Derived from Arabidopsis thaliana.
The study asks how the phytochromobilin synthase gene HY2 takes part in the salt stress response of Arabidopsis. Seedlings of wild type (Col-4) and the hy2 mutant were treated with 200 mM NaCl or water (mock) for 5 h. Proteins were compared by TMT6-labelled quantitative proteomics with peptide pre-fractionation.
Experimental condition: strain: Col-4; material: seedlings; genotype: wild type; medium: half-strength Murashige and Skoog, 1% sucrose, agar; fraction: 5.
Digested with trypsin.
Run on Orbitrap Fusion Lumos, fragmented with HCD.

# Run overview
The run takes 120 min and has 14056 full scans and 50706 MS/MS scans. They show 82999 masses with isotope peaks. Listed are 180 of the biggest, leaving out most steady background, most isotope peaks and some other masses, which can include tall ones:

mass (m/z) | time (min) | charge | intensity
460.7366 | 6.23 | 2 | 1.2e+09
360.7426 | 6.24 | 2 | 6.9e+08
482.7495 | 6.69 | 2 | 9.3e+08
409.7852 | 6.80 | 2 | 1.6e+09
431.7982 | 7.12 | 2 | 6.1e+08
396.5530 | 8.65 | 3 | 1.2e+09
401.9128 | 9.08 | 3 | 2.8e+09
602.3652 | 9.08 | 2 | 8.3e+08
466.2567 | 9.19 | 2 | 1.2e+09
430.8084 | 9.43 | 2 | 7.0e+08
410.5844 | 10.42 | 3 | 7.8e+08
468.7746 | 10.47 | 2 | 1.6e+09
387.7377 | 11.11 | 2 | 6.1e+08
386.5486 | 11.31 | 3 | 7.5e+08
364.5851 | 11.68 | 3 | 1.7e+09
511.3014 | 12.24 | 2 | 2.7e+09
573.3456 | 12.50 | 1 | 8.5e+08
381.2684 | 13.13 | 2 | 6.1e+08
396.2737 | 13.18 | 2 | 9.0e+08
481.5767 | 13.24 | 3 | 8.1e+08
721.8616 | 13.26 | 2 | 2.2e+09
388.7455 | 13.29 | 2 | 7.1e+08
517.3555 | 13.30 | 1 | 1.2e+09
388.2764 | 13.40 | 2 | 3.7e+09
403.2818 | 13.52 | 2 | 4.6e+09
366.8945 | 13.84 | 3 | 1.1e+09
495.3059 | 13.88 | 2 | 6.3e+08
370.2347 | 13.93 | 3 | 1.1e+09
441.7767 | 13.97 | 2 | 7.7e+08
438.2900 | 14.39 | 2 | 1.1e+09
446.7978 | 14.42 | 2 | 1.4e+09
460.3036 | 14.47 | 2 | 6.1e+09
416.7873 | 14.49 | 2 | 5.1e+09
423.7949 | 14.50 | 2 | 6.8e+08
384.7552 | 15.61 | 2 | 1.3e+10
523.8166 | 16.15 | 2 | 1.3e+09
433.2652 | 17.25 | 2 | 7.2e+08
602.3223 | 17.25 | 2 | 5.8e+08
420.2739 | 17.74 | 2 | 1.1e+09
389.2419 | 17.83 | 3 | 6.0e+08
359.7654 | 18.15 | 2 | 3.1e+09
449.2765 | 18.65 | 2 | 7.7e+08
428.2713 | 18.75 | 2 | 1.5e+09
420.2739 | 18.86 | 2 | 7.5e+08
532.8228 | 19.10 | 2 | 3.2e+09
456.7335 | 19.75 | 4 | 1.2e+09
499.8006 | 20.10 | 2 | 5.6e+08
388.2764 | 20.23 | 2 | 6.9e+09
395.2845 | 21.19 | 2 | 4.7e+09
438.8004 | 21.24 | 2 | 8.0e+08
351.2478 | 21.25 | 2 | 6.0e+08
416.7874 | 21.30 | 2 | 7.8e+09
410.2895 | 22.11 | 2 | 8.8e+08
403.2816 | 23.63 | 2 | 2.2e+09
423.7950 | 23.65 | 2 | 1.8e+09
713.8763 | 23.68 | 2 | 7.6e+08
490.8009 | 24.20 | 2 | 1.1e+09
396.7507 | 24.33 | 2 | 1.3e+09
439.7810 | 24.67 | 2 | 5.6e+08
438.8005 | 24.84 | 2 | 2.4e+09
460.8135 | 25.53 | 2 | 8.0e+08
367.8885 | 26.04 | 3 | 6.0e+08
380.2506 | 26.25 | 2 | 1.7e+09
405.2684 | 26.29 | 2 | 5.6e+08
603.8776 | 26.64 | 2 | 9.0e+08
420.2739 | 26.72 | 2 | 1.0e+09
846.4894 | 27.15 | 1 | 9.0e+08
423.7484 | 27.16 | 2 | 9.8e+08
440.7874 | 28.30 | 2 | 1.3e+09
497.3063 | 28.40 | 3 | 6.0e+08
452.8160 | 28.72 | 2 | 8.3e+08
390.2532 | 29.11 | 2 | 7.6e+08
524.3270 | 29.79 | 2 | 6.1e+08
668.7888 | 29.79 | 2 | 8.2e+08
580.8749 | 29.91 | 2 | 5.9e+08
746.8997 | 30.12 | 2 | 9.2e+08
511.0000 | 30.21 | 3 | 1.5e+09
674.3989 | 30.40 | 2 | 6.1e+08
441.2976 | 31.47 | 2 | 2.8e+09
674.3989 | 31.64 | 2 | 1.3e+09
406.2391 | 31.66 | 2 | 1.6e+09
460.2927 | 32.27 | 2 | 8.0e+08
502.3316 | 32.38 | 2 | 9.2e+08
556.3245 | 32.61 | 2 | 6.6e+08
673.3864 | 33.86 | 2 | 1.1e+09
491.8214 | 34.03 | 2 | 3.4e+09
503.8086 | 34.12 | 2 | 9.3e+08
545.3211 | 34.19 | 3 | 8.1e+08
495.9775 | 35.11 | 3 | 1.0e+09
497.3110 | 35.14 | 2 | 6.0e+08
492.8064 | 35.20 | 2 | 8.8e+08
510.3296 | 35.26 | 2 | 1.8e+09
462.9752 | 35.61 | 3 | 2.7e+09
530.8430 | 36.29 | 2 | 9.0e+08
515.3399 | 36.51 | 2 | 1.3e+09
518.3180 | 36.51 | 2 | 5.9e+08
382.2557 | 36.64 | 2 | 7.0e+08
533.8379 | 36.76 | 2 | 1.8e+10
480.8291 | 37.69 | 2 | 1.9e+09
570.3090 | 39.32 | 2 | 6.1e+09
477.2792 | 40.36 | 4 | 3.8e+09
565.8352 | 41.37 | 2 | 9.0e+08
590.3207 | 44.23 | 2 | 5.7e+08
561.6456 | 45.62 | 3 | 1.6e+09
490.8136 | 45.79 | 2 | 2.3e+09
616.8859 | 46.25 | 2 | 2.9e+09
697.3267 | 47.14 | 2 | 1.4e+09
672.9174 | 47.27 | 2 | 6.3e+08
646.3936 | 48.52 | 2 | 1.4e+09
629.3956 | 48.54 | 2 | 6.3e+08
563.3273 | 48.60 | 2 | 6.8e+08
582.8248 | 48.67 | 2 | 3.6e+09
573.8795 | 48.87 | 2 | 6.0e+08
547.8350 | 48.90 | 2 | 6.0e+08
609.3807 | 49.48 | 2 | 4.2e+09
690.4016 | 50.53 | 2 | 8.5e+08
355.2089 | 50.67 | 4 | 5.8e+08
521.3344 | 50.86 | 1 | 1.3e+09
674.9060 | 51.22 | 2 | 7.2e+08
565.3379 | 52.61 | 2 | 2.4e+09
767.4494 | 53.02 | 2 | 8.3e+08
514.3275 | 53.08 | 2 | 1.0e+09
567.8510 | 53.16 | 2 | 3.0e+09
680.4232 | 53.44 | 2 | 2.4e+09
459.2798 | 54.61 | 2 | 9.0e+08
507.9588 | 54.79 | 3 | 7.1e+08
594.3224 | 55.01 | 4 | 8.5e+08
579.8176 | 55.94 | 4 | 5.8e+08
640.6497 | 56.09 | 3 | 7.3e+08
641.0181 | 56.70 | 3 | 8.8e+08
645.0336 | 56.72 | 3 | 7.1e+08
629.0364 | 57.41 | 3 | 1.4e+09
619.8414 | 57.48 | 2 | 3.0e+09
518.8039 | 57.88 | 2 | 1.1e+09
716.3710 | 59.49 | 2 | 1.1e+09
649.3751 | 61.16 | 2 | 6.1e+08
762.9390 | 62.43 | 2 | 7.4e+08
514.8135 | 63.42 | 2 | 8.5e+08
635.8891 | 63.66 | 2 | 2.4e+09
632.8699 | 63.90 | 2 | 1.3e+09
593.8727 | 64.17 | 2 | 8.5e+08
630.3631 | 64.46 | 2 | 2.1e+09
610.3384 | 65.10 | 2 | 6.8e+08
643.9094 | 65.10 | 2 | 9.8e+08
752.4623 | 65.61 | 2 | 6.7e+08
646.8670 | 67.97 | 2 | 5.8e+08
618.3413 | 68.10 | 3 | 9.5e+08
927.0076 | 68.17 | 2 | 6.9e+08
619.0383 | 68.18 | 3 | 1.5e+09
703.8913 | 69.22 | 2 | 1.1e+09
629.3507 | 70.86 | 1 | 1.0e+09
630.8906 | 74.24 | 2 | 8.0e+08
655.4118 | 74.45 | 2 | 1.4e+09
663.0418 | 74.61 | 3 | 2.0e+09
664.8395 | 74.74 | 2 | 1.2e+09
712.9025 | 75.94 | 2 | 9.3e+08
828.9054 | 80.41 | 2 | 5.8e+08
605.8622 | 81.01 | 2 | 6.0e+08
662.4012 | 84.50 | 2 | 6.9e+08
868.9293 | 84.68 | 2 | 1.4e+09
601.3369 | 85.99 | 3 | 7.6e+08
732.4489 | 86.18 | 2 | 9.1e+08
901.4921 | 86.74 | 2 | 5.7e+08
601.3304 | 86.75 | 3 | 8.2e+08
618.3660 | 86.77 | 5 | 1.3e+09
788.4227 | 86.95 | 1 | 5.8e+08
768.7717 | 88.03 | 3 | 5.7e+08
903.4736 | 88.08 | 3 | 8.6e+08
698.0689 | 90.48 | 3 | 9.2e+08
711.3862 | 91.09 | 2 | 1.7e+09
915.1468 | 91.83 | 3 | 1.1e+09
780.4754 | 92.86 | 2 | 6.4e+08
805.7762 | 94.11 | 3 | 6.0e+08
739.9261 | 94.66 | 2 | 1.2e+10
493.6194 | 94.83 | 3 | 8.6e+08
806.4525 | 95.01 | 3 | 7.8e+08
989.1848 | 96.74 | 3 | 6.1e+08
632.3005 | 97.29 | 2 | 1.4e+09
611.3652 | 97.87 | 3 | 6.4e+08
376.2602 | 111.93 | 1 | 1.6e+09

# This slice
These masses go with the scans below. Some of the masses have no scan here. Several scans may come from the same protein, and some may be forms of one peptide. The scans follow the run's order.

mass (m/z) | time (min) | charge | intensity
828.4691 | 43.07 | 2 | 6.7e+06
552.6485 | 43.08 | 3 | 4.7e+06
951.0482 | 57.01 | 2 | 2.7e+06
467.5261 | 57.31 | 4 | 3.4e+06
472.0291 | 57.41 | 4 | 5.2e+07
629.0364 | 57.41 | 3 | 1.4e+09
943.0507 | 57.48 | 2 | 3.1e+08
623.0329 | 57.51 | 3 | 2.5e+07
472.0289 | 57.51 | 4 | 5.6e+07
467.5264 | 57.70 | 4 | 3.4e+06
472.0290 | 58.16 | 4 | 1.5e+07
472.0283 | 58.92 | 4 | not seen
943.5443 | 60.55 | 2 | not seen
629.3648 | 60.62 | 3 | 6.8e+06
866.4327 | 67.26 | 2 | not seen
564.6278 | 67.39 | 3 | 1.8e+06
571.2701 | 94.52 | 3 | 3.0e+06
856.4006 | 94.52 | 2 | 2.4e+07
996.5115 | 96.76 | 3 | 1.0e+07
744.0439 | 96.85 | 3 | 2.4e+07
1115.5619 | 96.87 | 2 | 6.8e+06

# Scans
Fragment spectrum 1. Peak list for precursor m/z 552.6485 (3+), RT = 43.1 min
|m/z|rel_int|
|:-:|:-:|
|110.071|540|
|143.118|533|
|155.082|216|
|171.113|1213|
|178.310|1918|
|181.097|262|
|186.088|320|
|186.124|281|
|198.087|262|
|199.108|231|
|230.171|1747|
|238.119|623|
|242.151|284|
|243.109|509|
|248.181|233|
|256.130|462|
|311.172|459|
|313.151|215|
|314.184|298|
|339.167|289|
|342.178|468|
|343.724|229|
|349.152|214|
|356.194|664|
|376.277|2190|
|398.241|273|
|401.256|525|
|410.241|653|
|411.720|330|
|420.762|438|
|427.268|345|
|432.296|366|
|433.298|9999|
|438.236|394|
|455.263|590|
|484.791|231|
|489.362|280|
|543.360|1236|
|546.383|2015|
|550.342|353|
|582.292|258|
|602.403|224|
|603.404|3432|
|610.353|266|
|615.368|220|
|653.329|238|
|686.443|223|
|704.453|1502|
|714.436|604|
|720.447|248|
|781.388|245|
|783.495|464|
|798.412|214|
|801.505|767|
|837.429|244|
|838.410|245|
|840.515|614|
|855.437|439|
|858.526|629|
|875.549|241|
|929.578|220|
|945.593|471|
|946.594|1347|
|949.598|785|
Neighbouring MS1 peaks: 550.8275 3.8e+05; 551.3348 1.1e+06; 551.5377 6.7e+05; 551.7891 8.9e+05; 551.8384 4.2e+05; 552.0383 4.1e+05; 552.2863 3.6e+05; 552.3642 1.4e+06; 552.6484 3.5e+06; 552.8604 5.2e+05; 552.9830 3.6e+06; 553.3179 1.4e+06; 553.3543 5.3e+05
Identified fragments:
mz,ion
143.12,a2
155.08,int GP
171.11,b2
181.10,int PT-H2O
186.09,int AN
199.11,int PT
230.17,tag ion
238.12,int GPT-H2O
242.15,b3
243.11,int GAN
256.13,int GPT
313.15,int GPTG
339.17,b4-NH3
342.18,int GANV
343.72,y5-H2O 2+
356.19,b4
376.28,y1
401.26,y6 2+
420.76,y7-H2O 2+
427.27,a5
433.30,y2
438.24,b5-NH3
455.26,b5
484.79,y8-H2O 2+
546.38,y3
582.29,b7-NH3
603.40,y4
653.33,b8-NH3
686.44,y5-H2O
704.45,y5
781.39,b9-NH3
783.50,y6-H2O
798.41,b9
801.51,y6
837.43,b10-H2O
838.41,b10-NH3
840.52,y7-H2O
855.44,b10
858.53,y7
Hits:
- LGANVGSAQGPTGLGK(+229.16) [very high]

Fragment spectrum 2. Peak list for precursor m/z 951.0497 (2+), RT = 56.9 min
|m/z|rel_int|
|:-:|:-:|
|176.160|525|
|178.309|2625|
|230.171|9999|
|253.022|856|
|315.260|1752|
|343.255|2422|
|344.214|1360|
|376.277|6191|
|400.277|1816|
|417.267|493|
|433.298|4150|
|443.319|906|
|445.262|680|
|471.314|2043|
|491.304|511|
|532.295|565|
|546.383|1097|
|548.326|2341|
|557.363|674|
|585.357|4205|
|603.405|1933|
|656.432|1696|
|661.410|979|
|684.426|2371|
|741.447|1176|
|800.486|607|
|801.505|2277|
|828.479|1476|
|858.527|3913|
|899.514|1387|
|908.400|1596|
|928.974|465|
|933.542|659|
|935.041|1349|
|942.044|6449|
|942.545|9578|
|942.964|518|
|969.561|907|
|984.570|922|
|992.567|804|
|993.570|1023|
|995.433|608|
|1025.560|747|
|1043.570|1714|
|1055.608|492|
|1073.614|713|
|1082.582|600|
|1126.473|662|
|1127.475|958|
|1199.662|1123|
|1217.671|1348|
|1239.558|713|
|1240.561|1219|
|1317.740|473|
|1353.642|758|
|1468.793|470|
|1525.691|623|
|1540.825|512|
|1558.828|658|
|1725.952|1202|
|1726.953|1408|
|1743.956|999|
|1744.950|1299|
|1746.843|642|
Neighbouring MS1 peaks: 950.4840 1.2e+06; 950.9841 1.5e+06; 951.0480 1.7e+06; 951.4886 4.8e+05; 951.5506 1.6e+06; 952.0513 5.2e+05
Identified fragments: none
Hits: not identified

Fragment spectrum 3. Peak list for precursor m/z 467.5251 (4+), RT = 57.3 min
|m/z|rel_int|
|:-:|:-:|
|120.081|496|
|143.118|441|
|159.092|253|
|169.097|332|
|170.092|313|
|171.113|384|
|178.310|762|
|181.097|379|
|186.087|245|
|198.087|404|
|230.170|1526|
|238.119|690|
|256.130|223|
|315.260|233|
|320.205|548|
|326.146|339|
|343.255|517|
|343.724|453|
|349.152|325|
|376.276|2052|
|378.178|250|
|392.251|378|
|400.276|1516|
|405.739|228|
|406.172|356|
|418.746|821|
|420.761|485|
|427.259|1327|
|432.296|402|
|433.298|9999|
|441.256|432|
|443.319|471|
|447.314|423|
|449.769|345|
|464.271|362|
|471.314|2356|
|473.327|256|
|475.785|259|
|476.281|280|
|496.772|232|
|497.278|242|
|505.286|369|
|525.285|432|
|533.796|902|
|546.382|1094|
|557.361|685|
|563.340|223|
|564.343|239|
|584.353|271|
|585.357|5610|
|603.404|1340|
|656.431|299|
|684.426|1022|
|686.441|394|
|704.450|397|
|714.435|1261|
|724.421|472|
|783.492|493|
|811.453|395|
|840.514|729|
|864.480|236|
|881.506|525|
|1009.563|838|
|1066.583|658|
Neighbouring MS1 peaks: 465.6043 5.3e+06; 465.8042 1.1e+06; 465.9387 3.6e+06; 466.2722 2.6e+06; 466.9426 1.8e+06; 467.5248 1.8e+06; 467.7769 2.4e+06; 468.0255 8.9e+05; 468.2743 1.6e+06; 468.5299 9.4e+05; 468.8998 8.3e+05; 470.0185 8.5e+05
Against scan 1, this peptide measures about 211.15 Da heavier. Shared peaks include scan 1's y1, y2, y3, y4 and y5. Shifted by that mass: that scan's b9 to 1009.56, b10 to 1066.58.
Identified fragments:
mz,ion
143.12,int GL-CO
171.11,int GL
186.09,int AN
198.09,int GS(-18.01)A
230.17,tag ion
238.12,int GPT-H2O
256.13,int GPT
315.26,a1
326.15,int GS(-18.01)AQ
343.26,b1
343.72,y5-H2O 2+
376.28,y1
392.25,y6-H2O 2+
400.28,b2
420.76,y7-H2O 2+
433.30,y2
443.32,a3
471.31,b3
546.38,y3
557.36,a4
585.36,b4
603.40,y4
656.43,a5
684.43,b5
686.44,y5-H2O
704.45,y5
724.42,b6-NH3
783.49,y6-H2O
840.51,y7-H2O
864.48,b8-NH3
881.51,b8
1009.56,b9
1066.58,b10
Hits:
- (+229.16)-LGANVGS(-18.01)AQGPTGLGK(+229.16) [high]

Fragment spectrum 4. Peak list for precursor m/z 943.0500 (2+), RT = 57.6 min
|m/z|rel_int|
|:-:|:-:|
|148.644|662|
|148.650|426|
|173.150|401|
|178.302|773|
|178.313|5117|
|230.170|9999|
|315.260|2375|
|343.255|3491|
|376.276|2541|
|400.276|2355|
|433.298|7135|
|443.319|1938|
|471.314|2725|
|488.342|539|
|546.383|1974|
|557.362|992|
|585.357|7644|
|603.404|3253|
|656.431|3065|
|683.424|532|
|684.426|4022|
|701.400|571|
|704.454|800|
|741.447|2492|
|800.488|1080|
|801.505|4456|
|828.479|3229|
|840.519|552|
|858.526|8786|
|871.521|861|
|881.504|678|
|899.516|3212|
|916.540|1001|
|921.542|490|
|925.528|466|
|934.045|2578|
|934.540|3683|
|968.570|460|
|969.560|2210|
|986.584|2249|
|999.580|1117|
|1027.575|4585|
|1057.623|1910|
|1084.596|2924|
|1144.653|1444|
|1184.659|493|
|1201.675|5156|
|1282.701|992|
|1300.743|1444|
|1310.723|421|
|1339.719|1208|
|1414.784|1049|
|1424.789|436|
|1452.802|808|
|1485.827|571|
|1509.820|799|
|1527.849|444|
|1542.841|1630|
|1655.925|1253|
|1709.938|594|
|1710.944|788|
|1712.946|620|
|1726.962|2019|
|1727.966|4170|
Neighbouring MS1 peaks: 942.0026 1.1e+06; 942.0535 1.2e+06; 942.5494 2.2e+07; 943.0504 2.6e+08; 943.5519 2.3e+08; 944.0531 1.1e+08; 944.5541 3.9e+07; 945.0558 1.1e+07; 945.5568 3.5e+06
Against scan 1, the neutral mass is about 229.16 Da heavier. Recurring here: scan 1's y1, y2, y3, y4, y5, y6 and y7. Shifted by that mass: that scan's b2 to 400.28, b3 to 471.31, b4 to 585.36, b5 to 684.43, b9 to 1027.58.
Identified fragments:
mz,ion
230.17,tag ion
315.26,a1
343.26,b1
376.28,y1
400.28,b2
433.30,y2
443.32,a3
471.31,b3
546.38,y3
557.36,a4
585.36,b4
603.40,y4
656.43,a5
684.43,b5
704.45,y5
741.45,b6
800.49,a7
801.51,y6
828.48,b7
840.52,y7-H2O
858.53,y7
871.52,a8
881.50,b8-H2O
899.52,b8
934.05,parent-H2O 2+
934.54,parent-NH3 2+
968.57,y8-H2O
969.56,y8-NH3
986.58,y8
999.58,a9
1027.58,b9
1057.62,y9
1084.60,b10
1144.65,y10
1184.66,y11-NH3
1201.68,y11
1282.70,b12
1300.74,y12
1339.72,b13
1414.78,y13
1452.80,b14
1485.83,y14
1509.82,b15
1542.84,y15
Hits:
- (+229.16)-LGANVGSAQGPTGLGK(+229.16) [very high]

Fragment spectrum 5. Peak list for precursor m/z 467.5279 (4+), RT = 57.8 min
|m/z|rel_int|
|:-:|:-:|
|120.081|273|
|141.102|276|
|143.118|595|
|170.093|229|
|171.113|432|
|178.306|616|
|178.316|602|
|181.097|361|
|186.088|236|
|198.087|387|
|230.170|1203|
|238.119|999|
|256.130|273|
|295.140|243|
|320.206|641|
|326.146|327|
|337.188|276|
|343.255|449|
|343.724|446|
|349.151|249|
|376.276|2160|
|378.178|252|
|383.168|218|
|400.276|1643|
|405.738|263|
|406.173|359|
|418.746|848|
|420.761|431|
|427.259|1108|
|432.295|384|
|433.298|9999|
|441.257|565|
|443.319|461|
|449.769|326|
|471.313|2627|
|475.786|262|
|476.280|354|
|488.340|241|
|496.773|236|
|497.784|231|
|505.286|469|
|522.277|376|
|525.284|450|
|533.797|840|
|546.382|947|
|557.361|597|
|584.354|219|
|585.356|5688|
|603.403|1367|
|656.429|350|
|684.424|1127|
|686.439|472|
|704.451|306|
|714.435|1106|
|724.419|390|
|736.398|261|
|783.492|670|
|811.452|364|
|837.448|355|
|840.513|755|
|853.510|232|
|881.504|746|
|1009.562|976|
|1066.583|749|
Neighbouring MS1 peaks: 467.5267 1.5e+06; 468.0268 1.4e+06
The same precursor as scan 3. The peaks in common include scan 3's b8, b9, b10, y1, y2, y3, y4 and y5.
Identified fragments:
mz,ion
143.12,int GL-CO
171.11,int GL
186.09,int AN
198.09,int GS(-18.01)A
230.17,tag ion
238.12,int GPT-H2O
256.13,int GPT
326.15,int GS(-18.01)AQ
343.26,b1
343.72,y5-H2O 2+
376.28,y1
400.28,b2
420.76,y7-H2O 2+
433.30,y2
443.32,a3
471.31,b3
546.38,y3
557.36,a4
585.36,b4
603.40,y4
656.43,a5
684.42,b5
686.44,y5-H2O
704.45,y5
724.42,b6-NH3
783.49,y6-H2O
840.51,y7-H2O
853.51,a8
881.50,b8
1009.56,b9
1066.58,b10
Hits:
- (+229.16)-LGANVGS(-18.01)AQGPTGLGK(+229.16) [high]

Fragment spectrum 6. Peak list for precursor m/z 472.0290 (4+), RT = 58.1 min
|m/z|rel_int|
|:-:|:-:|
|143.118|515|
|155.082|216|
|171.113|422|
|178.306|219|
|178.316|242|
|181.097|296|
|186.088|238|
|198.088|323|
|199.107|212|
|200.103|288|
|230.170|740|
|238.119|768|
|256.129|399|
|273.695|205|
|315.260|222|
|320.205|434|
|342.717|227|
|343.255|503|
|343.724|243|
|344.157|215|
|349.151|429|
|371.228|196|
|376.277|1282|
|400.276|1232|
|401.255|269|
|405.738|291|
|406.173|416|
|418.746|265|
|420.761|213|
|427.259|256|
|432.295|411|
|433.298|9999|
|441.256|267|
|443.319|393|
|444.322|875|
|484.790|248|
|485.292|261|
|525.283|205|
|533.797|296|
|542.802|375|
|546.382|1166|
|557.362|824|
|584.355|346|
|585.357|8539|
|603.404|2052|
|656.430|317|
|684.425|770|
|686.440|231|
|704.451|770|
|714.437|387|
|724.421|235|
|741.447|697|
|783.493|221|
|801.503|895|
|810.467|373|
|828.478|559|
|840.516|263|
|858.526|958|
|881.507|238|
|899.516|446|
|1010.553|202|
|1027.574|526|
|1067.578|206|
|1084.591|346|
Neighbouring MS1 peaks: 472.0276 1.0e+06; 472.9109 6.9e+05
Same neutral mass as scan 4, in a different charge state. Recurring here: scan 4's b10, y1, y2, y3, y4, y5, y6 and y7.
Identified fragments:
mz,ion
143.12,int GL-CO
155.08,int GP
171.11,int GL
181.10,int PT-H2O
186.09,int AN
199.11,int PT
200.10,int AQ
230.17,tag ion
238.12,int GPT-H2O
256.13,int GPT
273.70,y3 2+
315.26,a1
343.26,b1
343.72,y5-H2O 2+
344.16,int GSAQ
376.28,y1
400.28,b2
401.26,y6 2+
420.76,y7-H2O 2+
433.30,y2
443.32,a3
484.79,y8-H2O 2+
485.29,y8-H2O 2+ iso1
546.38,y3
557.36,a4
585.36,b4
603.40,y4
656.43,a5
684.43,b5
686.44,y5-H2O
704.45,y5
724.42,b6-NH3
741.45,b6
783.49,y6-H2O
801.50,y6
810.47,b7-H2O
828.48,b7
840.52,y7-H2O
858.53,y7
881.51,b8-H2O
899.52,b8
1010.55,b9-NH3
1027.57,b9
1067.58,b10-NH3
1084.59,b10
Hits:
- (+229.16)-LGANVGSAQGPTGLGK(+229.16) [very high]

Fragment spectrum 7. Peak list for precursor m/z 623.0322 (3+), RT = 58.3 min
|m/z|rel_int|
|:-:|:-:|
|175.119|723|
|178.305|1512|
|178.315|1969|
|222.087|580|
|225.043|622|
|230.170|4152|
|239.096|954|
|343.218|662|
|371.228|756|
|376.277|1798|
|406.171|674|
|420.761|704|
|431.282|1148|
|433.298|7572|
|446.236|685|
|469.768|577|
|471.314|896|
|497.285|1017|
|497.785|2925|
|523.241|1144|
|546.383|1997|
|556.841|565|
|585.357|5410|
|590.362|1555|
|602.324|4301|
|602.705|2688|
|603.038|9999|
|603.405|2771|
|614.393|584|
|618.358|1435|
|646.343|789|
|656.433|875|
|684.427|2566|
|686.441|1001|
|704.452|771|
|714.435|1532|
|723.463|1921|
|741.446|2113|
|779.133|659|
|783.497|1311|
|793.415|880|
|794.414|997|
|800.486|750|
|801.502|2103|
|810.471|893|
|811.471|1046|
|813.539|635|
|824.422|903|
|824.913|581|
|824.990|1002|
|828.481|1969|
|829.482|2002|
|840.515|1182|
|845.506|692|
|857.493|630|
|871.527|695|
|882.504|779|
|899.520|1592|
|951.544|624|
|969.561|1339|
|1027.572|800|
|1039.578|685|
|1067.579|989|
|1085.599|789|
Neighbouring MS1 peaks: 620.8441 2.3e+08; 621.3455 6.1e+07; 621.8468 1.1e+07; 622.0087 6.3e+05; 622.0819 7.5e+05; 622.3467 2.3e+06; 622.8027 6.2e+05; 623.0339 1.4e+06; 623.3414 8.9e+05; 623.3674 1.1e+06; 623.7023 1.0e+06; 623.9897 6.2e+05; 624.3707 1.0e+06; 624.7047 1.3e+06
Identified fragments: none
Hits: unknown

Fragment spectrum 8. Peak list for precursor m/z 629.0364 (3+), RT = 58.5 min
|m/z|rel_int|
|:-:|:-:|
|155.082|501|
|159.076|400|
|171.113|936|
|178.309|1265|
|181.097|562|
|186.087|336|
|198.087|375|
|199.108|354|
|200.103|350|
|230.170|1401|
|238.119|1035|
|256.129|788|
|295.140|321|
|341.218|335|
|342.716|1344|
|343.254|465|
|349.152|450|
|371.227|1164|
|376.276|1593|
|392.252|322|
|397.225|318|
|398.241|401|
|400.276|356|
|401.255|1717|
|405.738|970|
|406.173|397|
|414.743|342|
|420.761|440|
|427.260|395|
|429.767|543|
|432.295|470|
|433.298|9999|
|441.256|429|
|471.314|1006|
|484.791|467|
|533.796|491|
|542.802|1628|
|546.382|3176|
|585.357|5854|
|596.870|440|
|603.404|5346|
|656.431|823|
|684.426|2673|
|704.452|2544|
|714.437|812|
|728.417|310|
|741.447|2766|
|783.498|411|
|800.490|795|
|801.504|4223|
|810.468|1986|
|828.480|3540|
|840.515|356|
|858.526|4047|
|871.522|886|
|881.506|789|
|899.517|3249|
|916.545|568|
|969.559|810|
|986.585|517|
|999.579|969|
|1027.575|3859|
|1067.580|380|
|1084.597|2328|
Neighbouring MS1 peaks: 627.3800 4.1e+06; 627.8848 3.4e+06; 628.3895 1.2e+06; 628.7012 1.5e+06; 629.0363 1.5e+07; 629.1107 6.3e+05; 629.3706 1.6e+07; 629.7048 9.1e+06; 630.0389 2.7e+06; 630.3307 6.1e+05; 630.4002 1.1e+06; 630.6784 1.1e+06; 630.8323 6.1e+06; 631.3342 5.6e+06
The same neutral mass as scan 6, at another charge and at about the same time. Recurring here: that scan's y1, y2, y3, y4, y5, y6, y6 2+ and y7.
Identified fragments:
mz,ion
155.08,int GP
159.08,int SA
171.11,int GL
181.10,int PT-H2O
186.09,int AN
199.11,int PT
200.10,int AQ
230.17,tag ion
238.12,int GPT-H2O
256.13,int GPT
343.25,b1
376.28,y1
392.25,y6-H2O 2+
400.28,b2
401.26,y6 2+
420.76,y7-H2O 2+
429.77,y7 2+
433.30,y2
471.31,b3
484.79,y8-H2O 2+
546.38,y3
585.36,b4
603.40,y4
656.43,a5
684.43,b5
704.45,y5
741.45,b6
783.50,y6-H2O
800.49,a7
801.50,y6
810.47,b7-H2O
828.48,b7
840.52,y7-H2O
858.53,y7
871.52,a8
881.51,b8-H2O
899.52,b8
969.56,y8-NH3
986.59,y8
999.58,a9
1027.58,b9
1067.58,b10-NH3
1084.60,b10
Hits:
- (+229.16)-LGANVGSAQGPTGLGK(+229.16) [very high]

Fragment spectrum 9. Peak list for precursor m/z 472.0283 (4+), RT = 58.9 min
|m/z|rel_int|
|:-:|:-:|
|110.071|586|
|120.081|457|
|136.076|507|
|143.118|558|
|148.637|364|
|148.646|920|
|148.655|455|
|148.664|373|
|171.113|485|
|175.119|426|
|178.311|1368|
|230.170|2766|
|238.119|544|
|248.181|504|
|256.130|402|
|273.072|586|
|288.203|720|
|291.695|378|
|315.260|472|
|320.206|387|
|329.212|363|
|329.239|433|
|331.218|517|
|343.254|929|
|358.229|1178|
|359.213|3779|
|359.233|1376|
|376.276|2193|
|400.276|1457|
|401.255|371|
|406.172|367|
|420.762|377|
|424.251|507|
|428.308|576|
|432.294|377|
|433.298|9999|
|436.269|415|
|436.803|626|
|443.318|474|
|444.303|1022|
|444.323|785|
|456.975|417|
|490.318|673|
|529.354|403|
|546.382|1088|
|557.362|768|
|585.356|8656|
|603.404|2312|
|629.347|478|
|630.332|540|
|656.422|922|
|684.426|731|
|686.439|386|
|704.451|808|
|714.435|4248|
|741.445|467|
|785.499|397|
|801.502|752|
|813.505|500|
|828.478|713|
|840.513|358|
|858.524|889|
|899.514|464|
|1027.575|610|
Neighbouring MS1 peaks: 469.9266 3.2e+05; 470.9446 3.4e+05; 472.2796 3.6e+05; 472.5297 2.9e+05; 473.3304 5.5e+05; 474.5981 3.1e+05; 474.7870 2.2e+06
The same neutral mass as scan 4, at another charge. Recurring here: scan 4's b9, y1, y2, y3, y4, y5, y6 and y7.
Identified fragments:
mz,ion
143.12,int GL-CO
171.11,int GL
230.17,tag ion
238.12,int GPT-H2O
256.13,int GPT
315.26,a1
343.25,b1
376.28,y1
400.28,b2
401.26,y6 2+
420.76,y7-H2O 2+
433.30,y2
443.32,a3
529.35,y3-NH3
546.38,y3
557.36,a4
585.36,b4
603.40,y4
684.43,b5
686.44,y5-H2O
704.45,y5
741.45,b6
801.50,y6
828.48,b7
840.51,y7-H2O
858.52,y7
899.51,b8
1027.58,b9
Hits:
- (+229.16)-LGANVGSAQGPTGLGK(+229.16) [very high]

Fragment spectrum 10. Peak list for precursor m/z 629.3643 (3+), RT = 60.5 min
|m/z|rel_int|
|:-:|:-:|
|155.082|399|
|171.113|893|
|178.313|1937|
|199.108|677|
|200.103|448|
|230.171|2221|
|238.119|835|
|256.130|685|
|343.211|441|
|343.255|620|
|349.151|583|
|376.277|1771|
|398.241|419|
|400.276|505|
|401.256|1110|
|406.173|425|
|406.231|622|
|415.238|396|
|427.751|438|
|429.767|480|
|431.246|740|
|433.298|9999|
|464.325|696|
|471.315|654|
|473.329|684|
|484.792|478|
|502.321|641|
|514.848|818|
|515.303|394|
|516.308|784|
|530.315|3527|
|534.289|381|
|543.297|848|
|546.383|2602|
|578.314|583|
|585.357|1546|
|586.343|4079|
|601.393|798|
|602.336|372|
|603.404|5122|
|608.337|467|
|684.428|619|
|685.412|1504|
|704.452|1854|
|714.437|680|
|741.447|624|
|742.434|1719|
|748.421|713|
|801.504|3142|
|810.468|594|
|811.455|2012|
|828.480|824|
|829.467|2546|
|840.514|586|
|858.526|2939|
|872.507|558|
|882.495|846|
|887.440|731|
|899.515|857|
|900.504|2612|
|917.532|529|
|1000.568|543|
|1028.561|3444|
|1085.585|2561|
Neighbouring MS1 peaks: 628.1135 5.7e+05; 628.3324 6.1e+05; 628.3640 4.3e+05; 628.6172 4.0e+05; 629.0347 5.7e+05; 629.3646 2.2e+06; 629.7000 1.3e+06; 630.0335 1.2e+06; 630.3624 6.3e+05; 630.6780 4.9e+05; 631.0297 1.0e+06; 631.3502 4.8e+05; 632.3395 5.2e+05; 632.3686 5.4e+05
Compared with scan 8, this peptide measures about 0.98 Da heavier. The peaks in common include that scan's y2, y3, y4, y5, y6, y6 2+, y7 and y7 2+. Shifted by that mass: that scan's b4 to 586.34, b5 to 685.41, b6 to 742.43, b7 to 829.47, b8 to 900.50.
Identified fragments:
mz,ion
155.08,int GP
171.11,int GL
199.11,int PT
200.10,int AQ
230.17,tag ion
238.12,int GPT-H2O
256.13,int GPT
343.26,b1
376.28,y1
400.28,b2
401.26,y6 2+
429.77,y7 2+
433.30,y2
471.32,b3
484.79,y8-H2O 2+
546.38,y3
586.34,b4
603.40,y4
685.41,b5
704.45,y5
714.44,a6
742.43,b6
801.50,y6
811.46,b7-H2O
829.47,b7
840.51,y7-H2O
858.53,y7
872.51,a8
882.50,b8-H2O
900.50,b8
1000.57,a9
1028.56,b9
1085.59,b10
Hits:
- (+229.16)-LGAN(+0.98)VGSAQGPTGLGK(+229.16) [very high]

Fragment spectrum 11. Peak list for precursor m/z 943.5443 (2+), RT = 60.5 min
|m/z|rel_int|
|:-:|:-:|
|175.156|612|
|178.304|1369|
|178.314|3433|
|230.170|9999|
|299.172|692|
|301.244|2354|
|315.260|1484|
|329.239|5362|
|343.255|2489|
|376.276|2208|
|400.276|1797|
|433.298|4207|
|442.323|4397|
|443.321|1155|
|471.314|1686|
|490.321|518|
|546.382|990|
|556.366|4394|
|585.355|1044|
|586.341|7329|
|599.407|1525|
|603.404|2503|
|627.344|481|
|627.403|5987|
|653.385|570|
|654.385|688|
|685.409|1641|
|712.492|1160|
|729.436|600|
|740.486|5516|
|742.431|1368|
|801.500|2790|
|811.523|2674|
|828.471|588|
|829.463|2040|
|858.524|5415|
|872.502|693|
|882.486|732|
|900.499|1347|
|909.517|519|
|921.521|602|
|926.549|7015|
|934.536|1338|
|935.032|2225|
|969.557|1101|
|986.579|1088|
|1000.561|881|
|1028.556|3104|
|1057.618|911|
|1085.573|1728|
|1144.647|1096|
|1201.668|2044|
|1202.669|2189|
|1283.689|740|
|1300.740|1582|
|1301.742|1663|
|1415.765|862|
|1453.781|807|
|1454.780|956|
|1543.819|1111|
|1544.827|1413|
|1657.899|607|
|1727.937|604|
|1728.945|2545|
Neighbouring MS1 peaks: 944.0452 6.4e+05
Same neutral mass as scan 10, at another charge and at about the same time. The peaks in common include that scan's b9, b10, y1, y2, y3, y4, y6 and y7.
Identified fragments:
mz,ion
230.17,tag ion
315.26,a1
343.26,b1
376.28,y1
400.28,b2
433.30,y2
443.32,a3
471.31,b3
546.38,y3
586.34,b4
603.40,y4
685.41,b5
742.43,b6
801.50,y6
829.46,b7
858.52,y7
872.50,a8
882.49,b8-H2O
900.50,b8
934.54,parent-H2O 2+
935.03,parent-NH3 2+
969.56,y8-NH3
986.58,y8
1000.56,a9
1028.56,b9
1057.62,y9
1085.57,b10
1144.65,y10
1201.67,y11
1202.67,y11 iso1
1283.69,b12
1300.74,y12
1301.74,y12 iso1
1415.77,y13
1453.78,b14
1454.78,b14 iso1
1543.82,y15
1544.83,y15 iso1
Hits:
- (+229.16)-LGAN(+0.98)VGSAQGPTGLGK(+229.16) [very high]

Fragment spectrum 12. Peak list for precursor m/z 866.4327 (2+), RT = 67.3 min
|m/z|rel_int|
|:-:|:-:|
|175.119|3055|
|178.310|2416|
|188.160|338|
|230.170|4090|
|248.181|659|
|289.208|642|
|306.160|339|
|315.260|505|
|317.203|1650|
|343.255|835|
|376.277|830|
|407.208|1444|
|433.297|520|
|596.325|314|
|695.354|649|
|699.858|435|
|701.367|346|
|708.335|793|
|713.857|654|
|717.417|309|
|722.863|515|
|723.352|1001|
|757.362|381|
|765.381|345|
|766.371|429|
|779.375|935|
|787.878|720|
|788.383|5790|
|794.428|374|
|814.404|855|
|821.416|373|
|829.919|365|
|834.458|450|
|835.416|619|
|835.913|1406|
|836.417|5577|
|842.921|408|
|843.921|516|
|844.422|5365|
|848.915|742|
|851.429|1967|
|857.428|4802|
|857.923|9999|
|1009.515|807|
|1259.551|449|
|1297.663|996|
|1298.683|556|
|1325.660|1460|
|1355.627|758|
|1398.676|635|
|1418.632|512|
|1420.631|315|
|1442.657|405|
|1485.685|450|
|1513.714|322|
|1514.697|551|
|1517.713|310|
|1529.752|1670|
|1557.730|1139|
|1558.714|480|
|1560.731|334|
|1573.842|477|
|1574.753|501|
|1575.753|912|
Identified fragments:
mz,ion
175.12,y1
230.17,tag ion
289.21,a1
306.16,y2
317.20,b1
407.21,y3
695.35,a5
708.34,y13 2+
723.35,b5
857.43,parent-H2O 2+
857.92,parent-NH3 2+
1009.52,y9
1297.66,a11
1325.66,b11
Hits:
- (+229.16)-SPTGEVIFGGETMR and a sodium ion in place of a proton (+21.982 Da), position not fixed by the fragments [low]

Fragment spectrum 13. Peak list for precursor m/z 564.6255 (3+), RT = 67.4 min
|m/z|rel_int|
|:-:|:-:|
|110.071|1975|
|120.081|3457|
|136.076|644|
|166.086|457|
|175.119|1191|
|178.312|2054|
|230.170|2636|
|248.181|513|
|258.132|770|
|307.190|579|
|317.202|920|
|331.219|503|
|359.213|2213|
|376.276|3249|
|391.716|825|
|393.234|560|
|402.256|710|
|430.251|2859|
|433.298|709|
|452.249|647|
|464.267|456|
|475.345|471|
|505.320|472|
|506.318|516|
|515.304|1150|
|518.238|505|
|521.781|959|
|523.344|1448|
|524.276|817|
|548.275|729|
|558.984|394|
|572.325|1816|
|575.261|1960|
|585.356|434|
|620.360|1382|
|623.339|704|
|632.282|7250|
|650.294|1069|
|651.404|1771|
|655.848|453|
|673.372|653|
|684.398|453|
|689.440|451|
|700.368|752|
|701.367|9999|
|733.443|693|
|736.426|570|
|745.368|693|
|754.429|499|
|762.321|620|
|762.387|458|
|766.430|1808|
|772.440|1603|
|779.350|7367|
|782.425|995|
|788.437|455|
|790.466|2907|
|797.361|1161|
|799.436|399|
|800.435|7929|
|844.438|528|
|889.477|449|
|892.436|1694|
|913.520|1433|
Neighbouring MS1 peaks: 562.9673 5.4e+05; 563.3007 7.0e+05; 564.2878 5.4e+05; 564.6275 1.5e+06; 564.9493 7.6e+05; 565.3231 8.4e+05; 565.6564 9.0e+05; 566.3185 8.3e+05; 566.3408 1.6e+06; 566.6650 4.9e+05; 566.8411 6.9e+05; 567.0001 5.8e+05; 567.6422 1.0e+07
Identified fragments:
mz,ion
120.08,imm. F
175.12,y1
230.17,tag ion
317.20,b1
515.30,b3
518.24,y4
572.33,b4
575.26,y5
632.28,y6
673.37,a5
701.37,b5
762.32,y7-NH3
772.44,a6
779.35,y7
782.43,b6-H2O
800.44,b6
892.44,y8
913.52,b7
Hits:
- (+229.16)-SPTGEVIFGGET(-18.01)MR [moderate]
- (+229.16)-SPTGEVIFGGE(-18.01)TMR [very low]
The fragments leave the site open.

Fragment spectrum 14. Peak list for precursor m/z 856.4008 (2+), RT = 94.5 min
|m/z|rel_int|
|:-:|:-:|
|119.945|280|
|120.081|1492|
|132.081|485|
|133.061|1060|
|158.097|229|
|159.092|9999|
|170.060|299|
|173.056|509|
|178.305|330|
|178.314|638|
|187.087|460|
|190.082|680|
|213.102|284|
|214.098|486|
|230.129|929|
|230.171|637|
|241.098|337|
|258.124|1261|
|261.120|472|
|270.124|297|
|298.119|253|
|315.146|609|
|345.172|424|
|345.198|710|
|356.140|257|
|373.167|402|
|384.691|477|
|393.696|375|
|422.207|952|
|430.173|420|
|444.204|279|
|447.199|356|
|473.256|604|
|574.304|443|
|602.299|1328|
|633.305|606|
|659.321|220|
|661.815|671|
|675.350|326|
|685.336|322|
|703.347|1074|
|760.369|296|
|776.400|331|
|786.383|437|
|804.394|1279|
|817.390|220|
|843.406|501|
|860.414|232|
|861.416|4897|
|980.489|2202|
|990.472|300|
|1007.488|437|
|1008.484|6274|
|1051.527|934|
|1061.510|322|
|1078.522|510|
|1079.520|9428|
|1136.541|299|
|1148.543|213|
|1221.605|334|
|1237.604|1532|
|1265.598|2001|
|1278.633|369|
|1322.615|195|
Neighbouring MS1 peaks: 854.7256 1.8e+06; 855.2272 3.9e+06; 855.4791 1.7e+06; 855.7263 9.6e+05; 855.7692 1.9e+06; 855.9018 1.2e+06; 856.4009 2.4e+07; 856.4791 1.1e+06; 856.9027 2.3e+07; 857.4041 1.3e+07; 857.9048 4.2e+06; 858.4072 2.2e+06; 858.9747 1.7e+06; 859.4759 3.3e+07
Identified fragments:
mz,ion
120.08,imm. F
133.06,y1
159.09,imm. W
173.06,y2-NH3
190.08,y2
230.13,int AW-CO
230.17,tag ion
258.12,int AW
261.12,y3
315.15,int WAG
345.17,int WW-CO
345.20,b1
373.17,int WW
430.17,y4-NH3
444.20,int AWW
447.20,y4
473.26,b2
574.30,a3
602.30,b3
675.35,a4
685.34,b4-H2O
703.35,b4
776.40,a5
786.38,b5-H2O
804.39,b5
843.41,b6-H2O
861.42,b6
980.49,a7
990.47,b7-H2O
1008.48,b7
1051.53,a8
1061.51,b8-H2O
1079.52,b8
1237.60,a9
1265.60,b9
Hits:
- (+229.16)-DQETTGFAWWAGN [very high]

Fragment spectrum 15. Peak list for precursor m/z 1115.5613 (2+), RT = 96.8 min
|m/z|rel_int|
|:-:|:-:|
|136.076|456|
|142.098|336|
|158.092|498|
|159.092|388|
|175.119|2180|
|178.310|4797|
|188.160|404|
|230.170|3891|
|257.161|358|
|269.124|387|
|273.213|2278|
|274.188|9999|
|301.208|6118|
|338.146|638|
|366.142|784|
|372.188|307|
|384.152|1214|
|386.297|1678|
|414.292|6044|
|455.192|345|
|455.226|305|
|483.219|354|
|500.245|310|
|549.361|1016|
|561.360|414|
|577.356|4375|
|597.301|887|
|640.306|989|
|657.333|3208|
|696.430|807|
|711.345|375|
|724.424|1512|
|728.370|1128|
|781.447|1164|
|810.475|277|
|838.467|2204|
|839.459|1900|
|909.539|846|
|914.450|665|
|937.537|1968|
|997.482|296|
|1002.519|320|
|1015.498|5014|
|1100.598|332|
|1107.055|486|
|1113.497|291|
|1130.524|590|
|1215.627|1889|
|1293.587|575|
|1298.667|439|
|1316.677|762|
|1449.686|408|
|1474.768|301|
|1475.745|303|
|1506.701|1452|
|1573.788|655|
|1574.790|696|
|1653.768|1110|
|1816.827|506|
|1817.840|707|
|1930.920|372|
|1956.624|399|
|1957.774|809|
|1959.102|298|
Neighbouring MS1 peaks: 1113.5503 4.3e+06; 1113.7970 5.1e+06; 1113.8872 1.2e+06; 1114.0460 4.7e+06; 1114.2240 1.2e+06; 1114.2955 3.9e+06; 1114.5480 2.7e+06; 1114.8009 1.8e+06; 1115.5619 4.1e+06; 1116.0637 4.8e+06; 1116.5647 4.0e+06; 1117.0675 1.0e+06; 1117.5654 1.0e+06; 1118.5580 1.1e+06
Identified fragments:
mz,ion
136.08,imm. Y
158.09,y1-NH3
159.09,imm. W
175.12,y1
230.17,tag ion
257.16,y2-NH3
269.12,int PGGG
273.21,a1
274.19,y2
301.21,b1
372.19,y3-NH3
384.15,int PGGGD
386.30,a2
414.29,b2
483.22,int PGGGDV
549.36,a3
577.36,b3
640.31,y7-NH3
657.33,y7
696.43,a4
711.35,y8-NH3
724.42,b4
728.37,y8
781.45,b5
810.48,a6
838.47,b6
909.54,a7
914.45,y9
937.54,b7
997.48,y10-H2O
1015.50,y10
1100.60,b8
1107.06,parent-NH3 2+
1113.50,y11-NH3
1130.52,y11
1215.63,b9
1293.59,y12
1298.67,b10-H2O
1316.68,b10
1449.69,y14
1506.70,y15
1573.79,b12
1574.79,b12 iso1
1653.77,y16
1816.83,y17
1817.84,y17 iso1
Hits:
- (+229.16)-ALYFGGVYDTWAPGGGDVR [very high]

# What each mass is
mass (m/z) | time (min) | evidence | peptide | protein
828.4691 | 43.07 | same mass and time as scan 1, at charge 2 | LGANVGSAQGPTGLGK(+229.16) | psbC
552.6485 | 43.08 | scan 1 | LGANVGSAQGPTGLGK(+229.16) | psbC
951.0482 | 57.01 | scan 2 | not assigned | -
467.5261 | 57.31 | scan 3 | (+229.16)-LGANVGS(-18.01)AQGPTGLGK(+229.16) | psbC
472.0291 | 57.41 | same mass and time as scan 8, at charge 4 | (+229.16)-LGANVGSAQGPTGLGK(+229.16) | psbC
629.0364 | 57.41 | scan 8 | (+229.16)-LGANVGSAQGPTGLGK(+229.16) | psbC
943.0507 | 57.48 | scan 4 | (+229.16)-LGANVGSAQGPTGLGK(+229.16) | psbC
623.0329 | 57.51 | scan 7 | not assigned | -
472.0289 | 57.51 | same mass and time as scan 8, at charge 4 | (+229.16)-LGANVGSAQGPTGLGK(+229.16) | psbC
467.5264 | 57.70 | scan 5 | (+229.16)-LGANVGS(-18.01)AQGPTGLGK(+229.16) | psbC
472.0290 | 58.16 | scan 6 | (+229.16)-LGANVGSAQGPTGLGK(+229.16) | psbC
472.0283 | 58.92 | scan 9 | (+229.16)-LGANVGSAQGPTGLGK(+229.16) | psbC
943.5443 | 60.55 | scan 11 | (+229.16)-LGAN(+0.98)VGSAQGPTGLGK(+229.16) | psbC
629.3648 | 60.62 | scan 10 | (+229.16)-LGAN(+0.98)VGSAQGPTGLGK(+229.16) | psbC
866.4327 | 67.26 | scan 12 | (+229.16)-SPTGEVIFGGETMR, carrying a sodium ion in place of a proton (+21.982 Da) at an undetermined site (only a guess) | psbC, if the peptide is right
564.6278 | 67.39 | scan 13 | (+229.16)-SPTGEVIFGGET(-18.01)MR (site uncertain) | psbC
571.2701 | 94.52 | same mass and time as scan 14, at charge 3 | (+229.16)-DQETTGFAWWAGN | psbC
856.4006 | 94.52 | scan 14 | (+229.16)-DQETTGFAWWAGN | psbC
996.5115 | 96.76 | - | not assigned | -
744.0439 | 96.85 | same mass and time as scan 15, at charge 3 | (+229.16)-ALYFGGVYDTWAPGGGDVR | psbC
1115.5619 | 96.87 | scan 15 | (+229.16)-ALYFGGVYDTWAPGGGDVR | psbC

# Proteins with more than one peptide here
- Scans 1, 3, 4, 5, 6, 8, 9, 10, 11, 13, 14 and 15: 4 peptides of Photosystem II CP43 reaction center protein (psbC, P56778). These scans cover residues 27-39, 179-197, 324-339 and 344-357 of its 473 residues. Scan 12 may belong here too.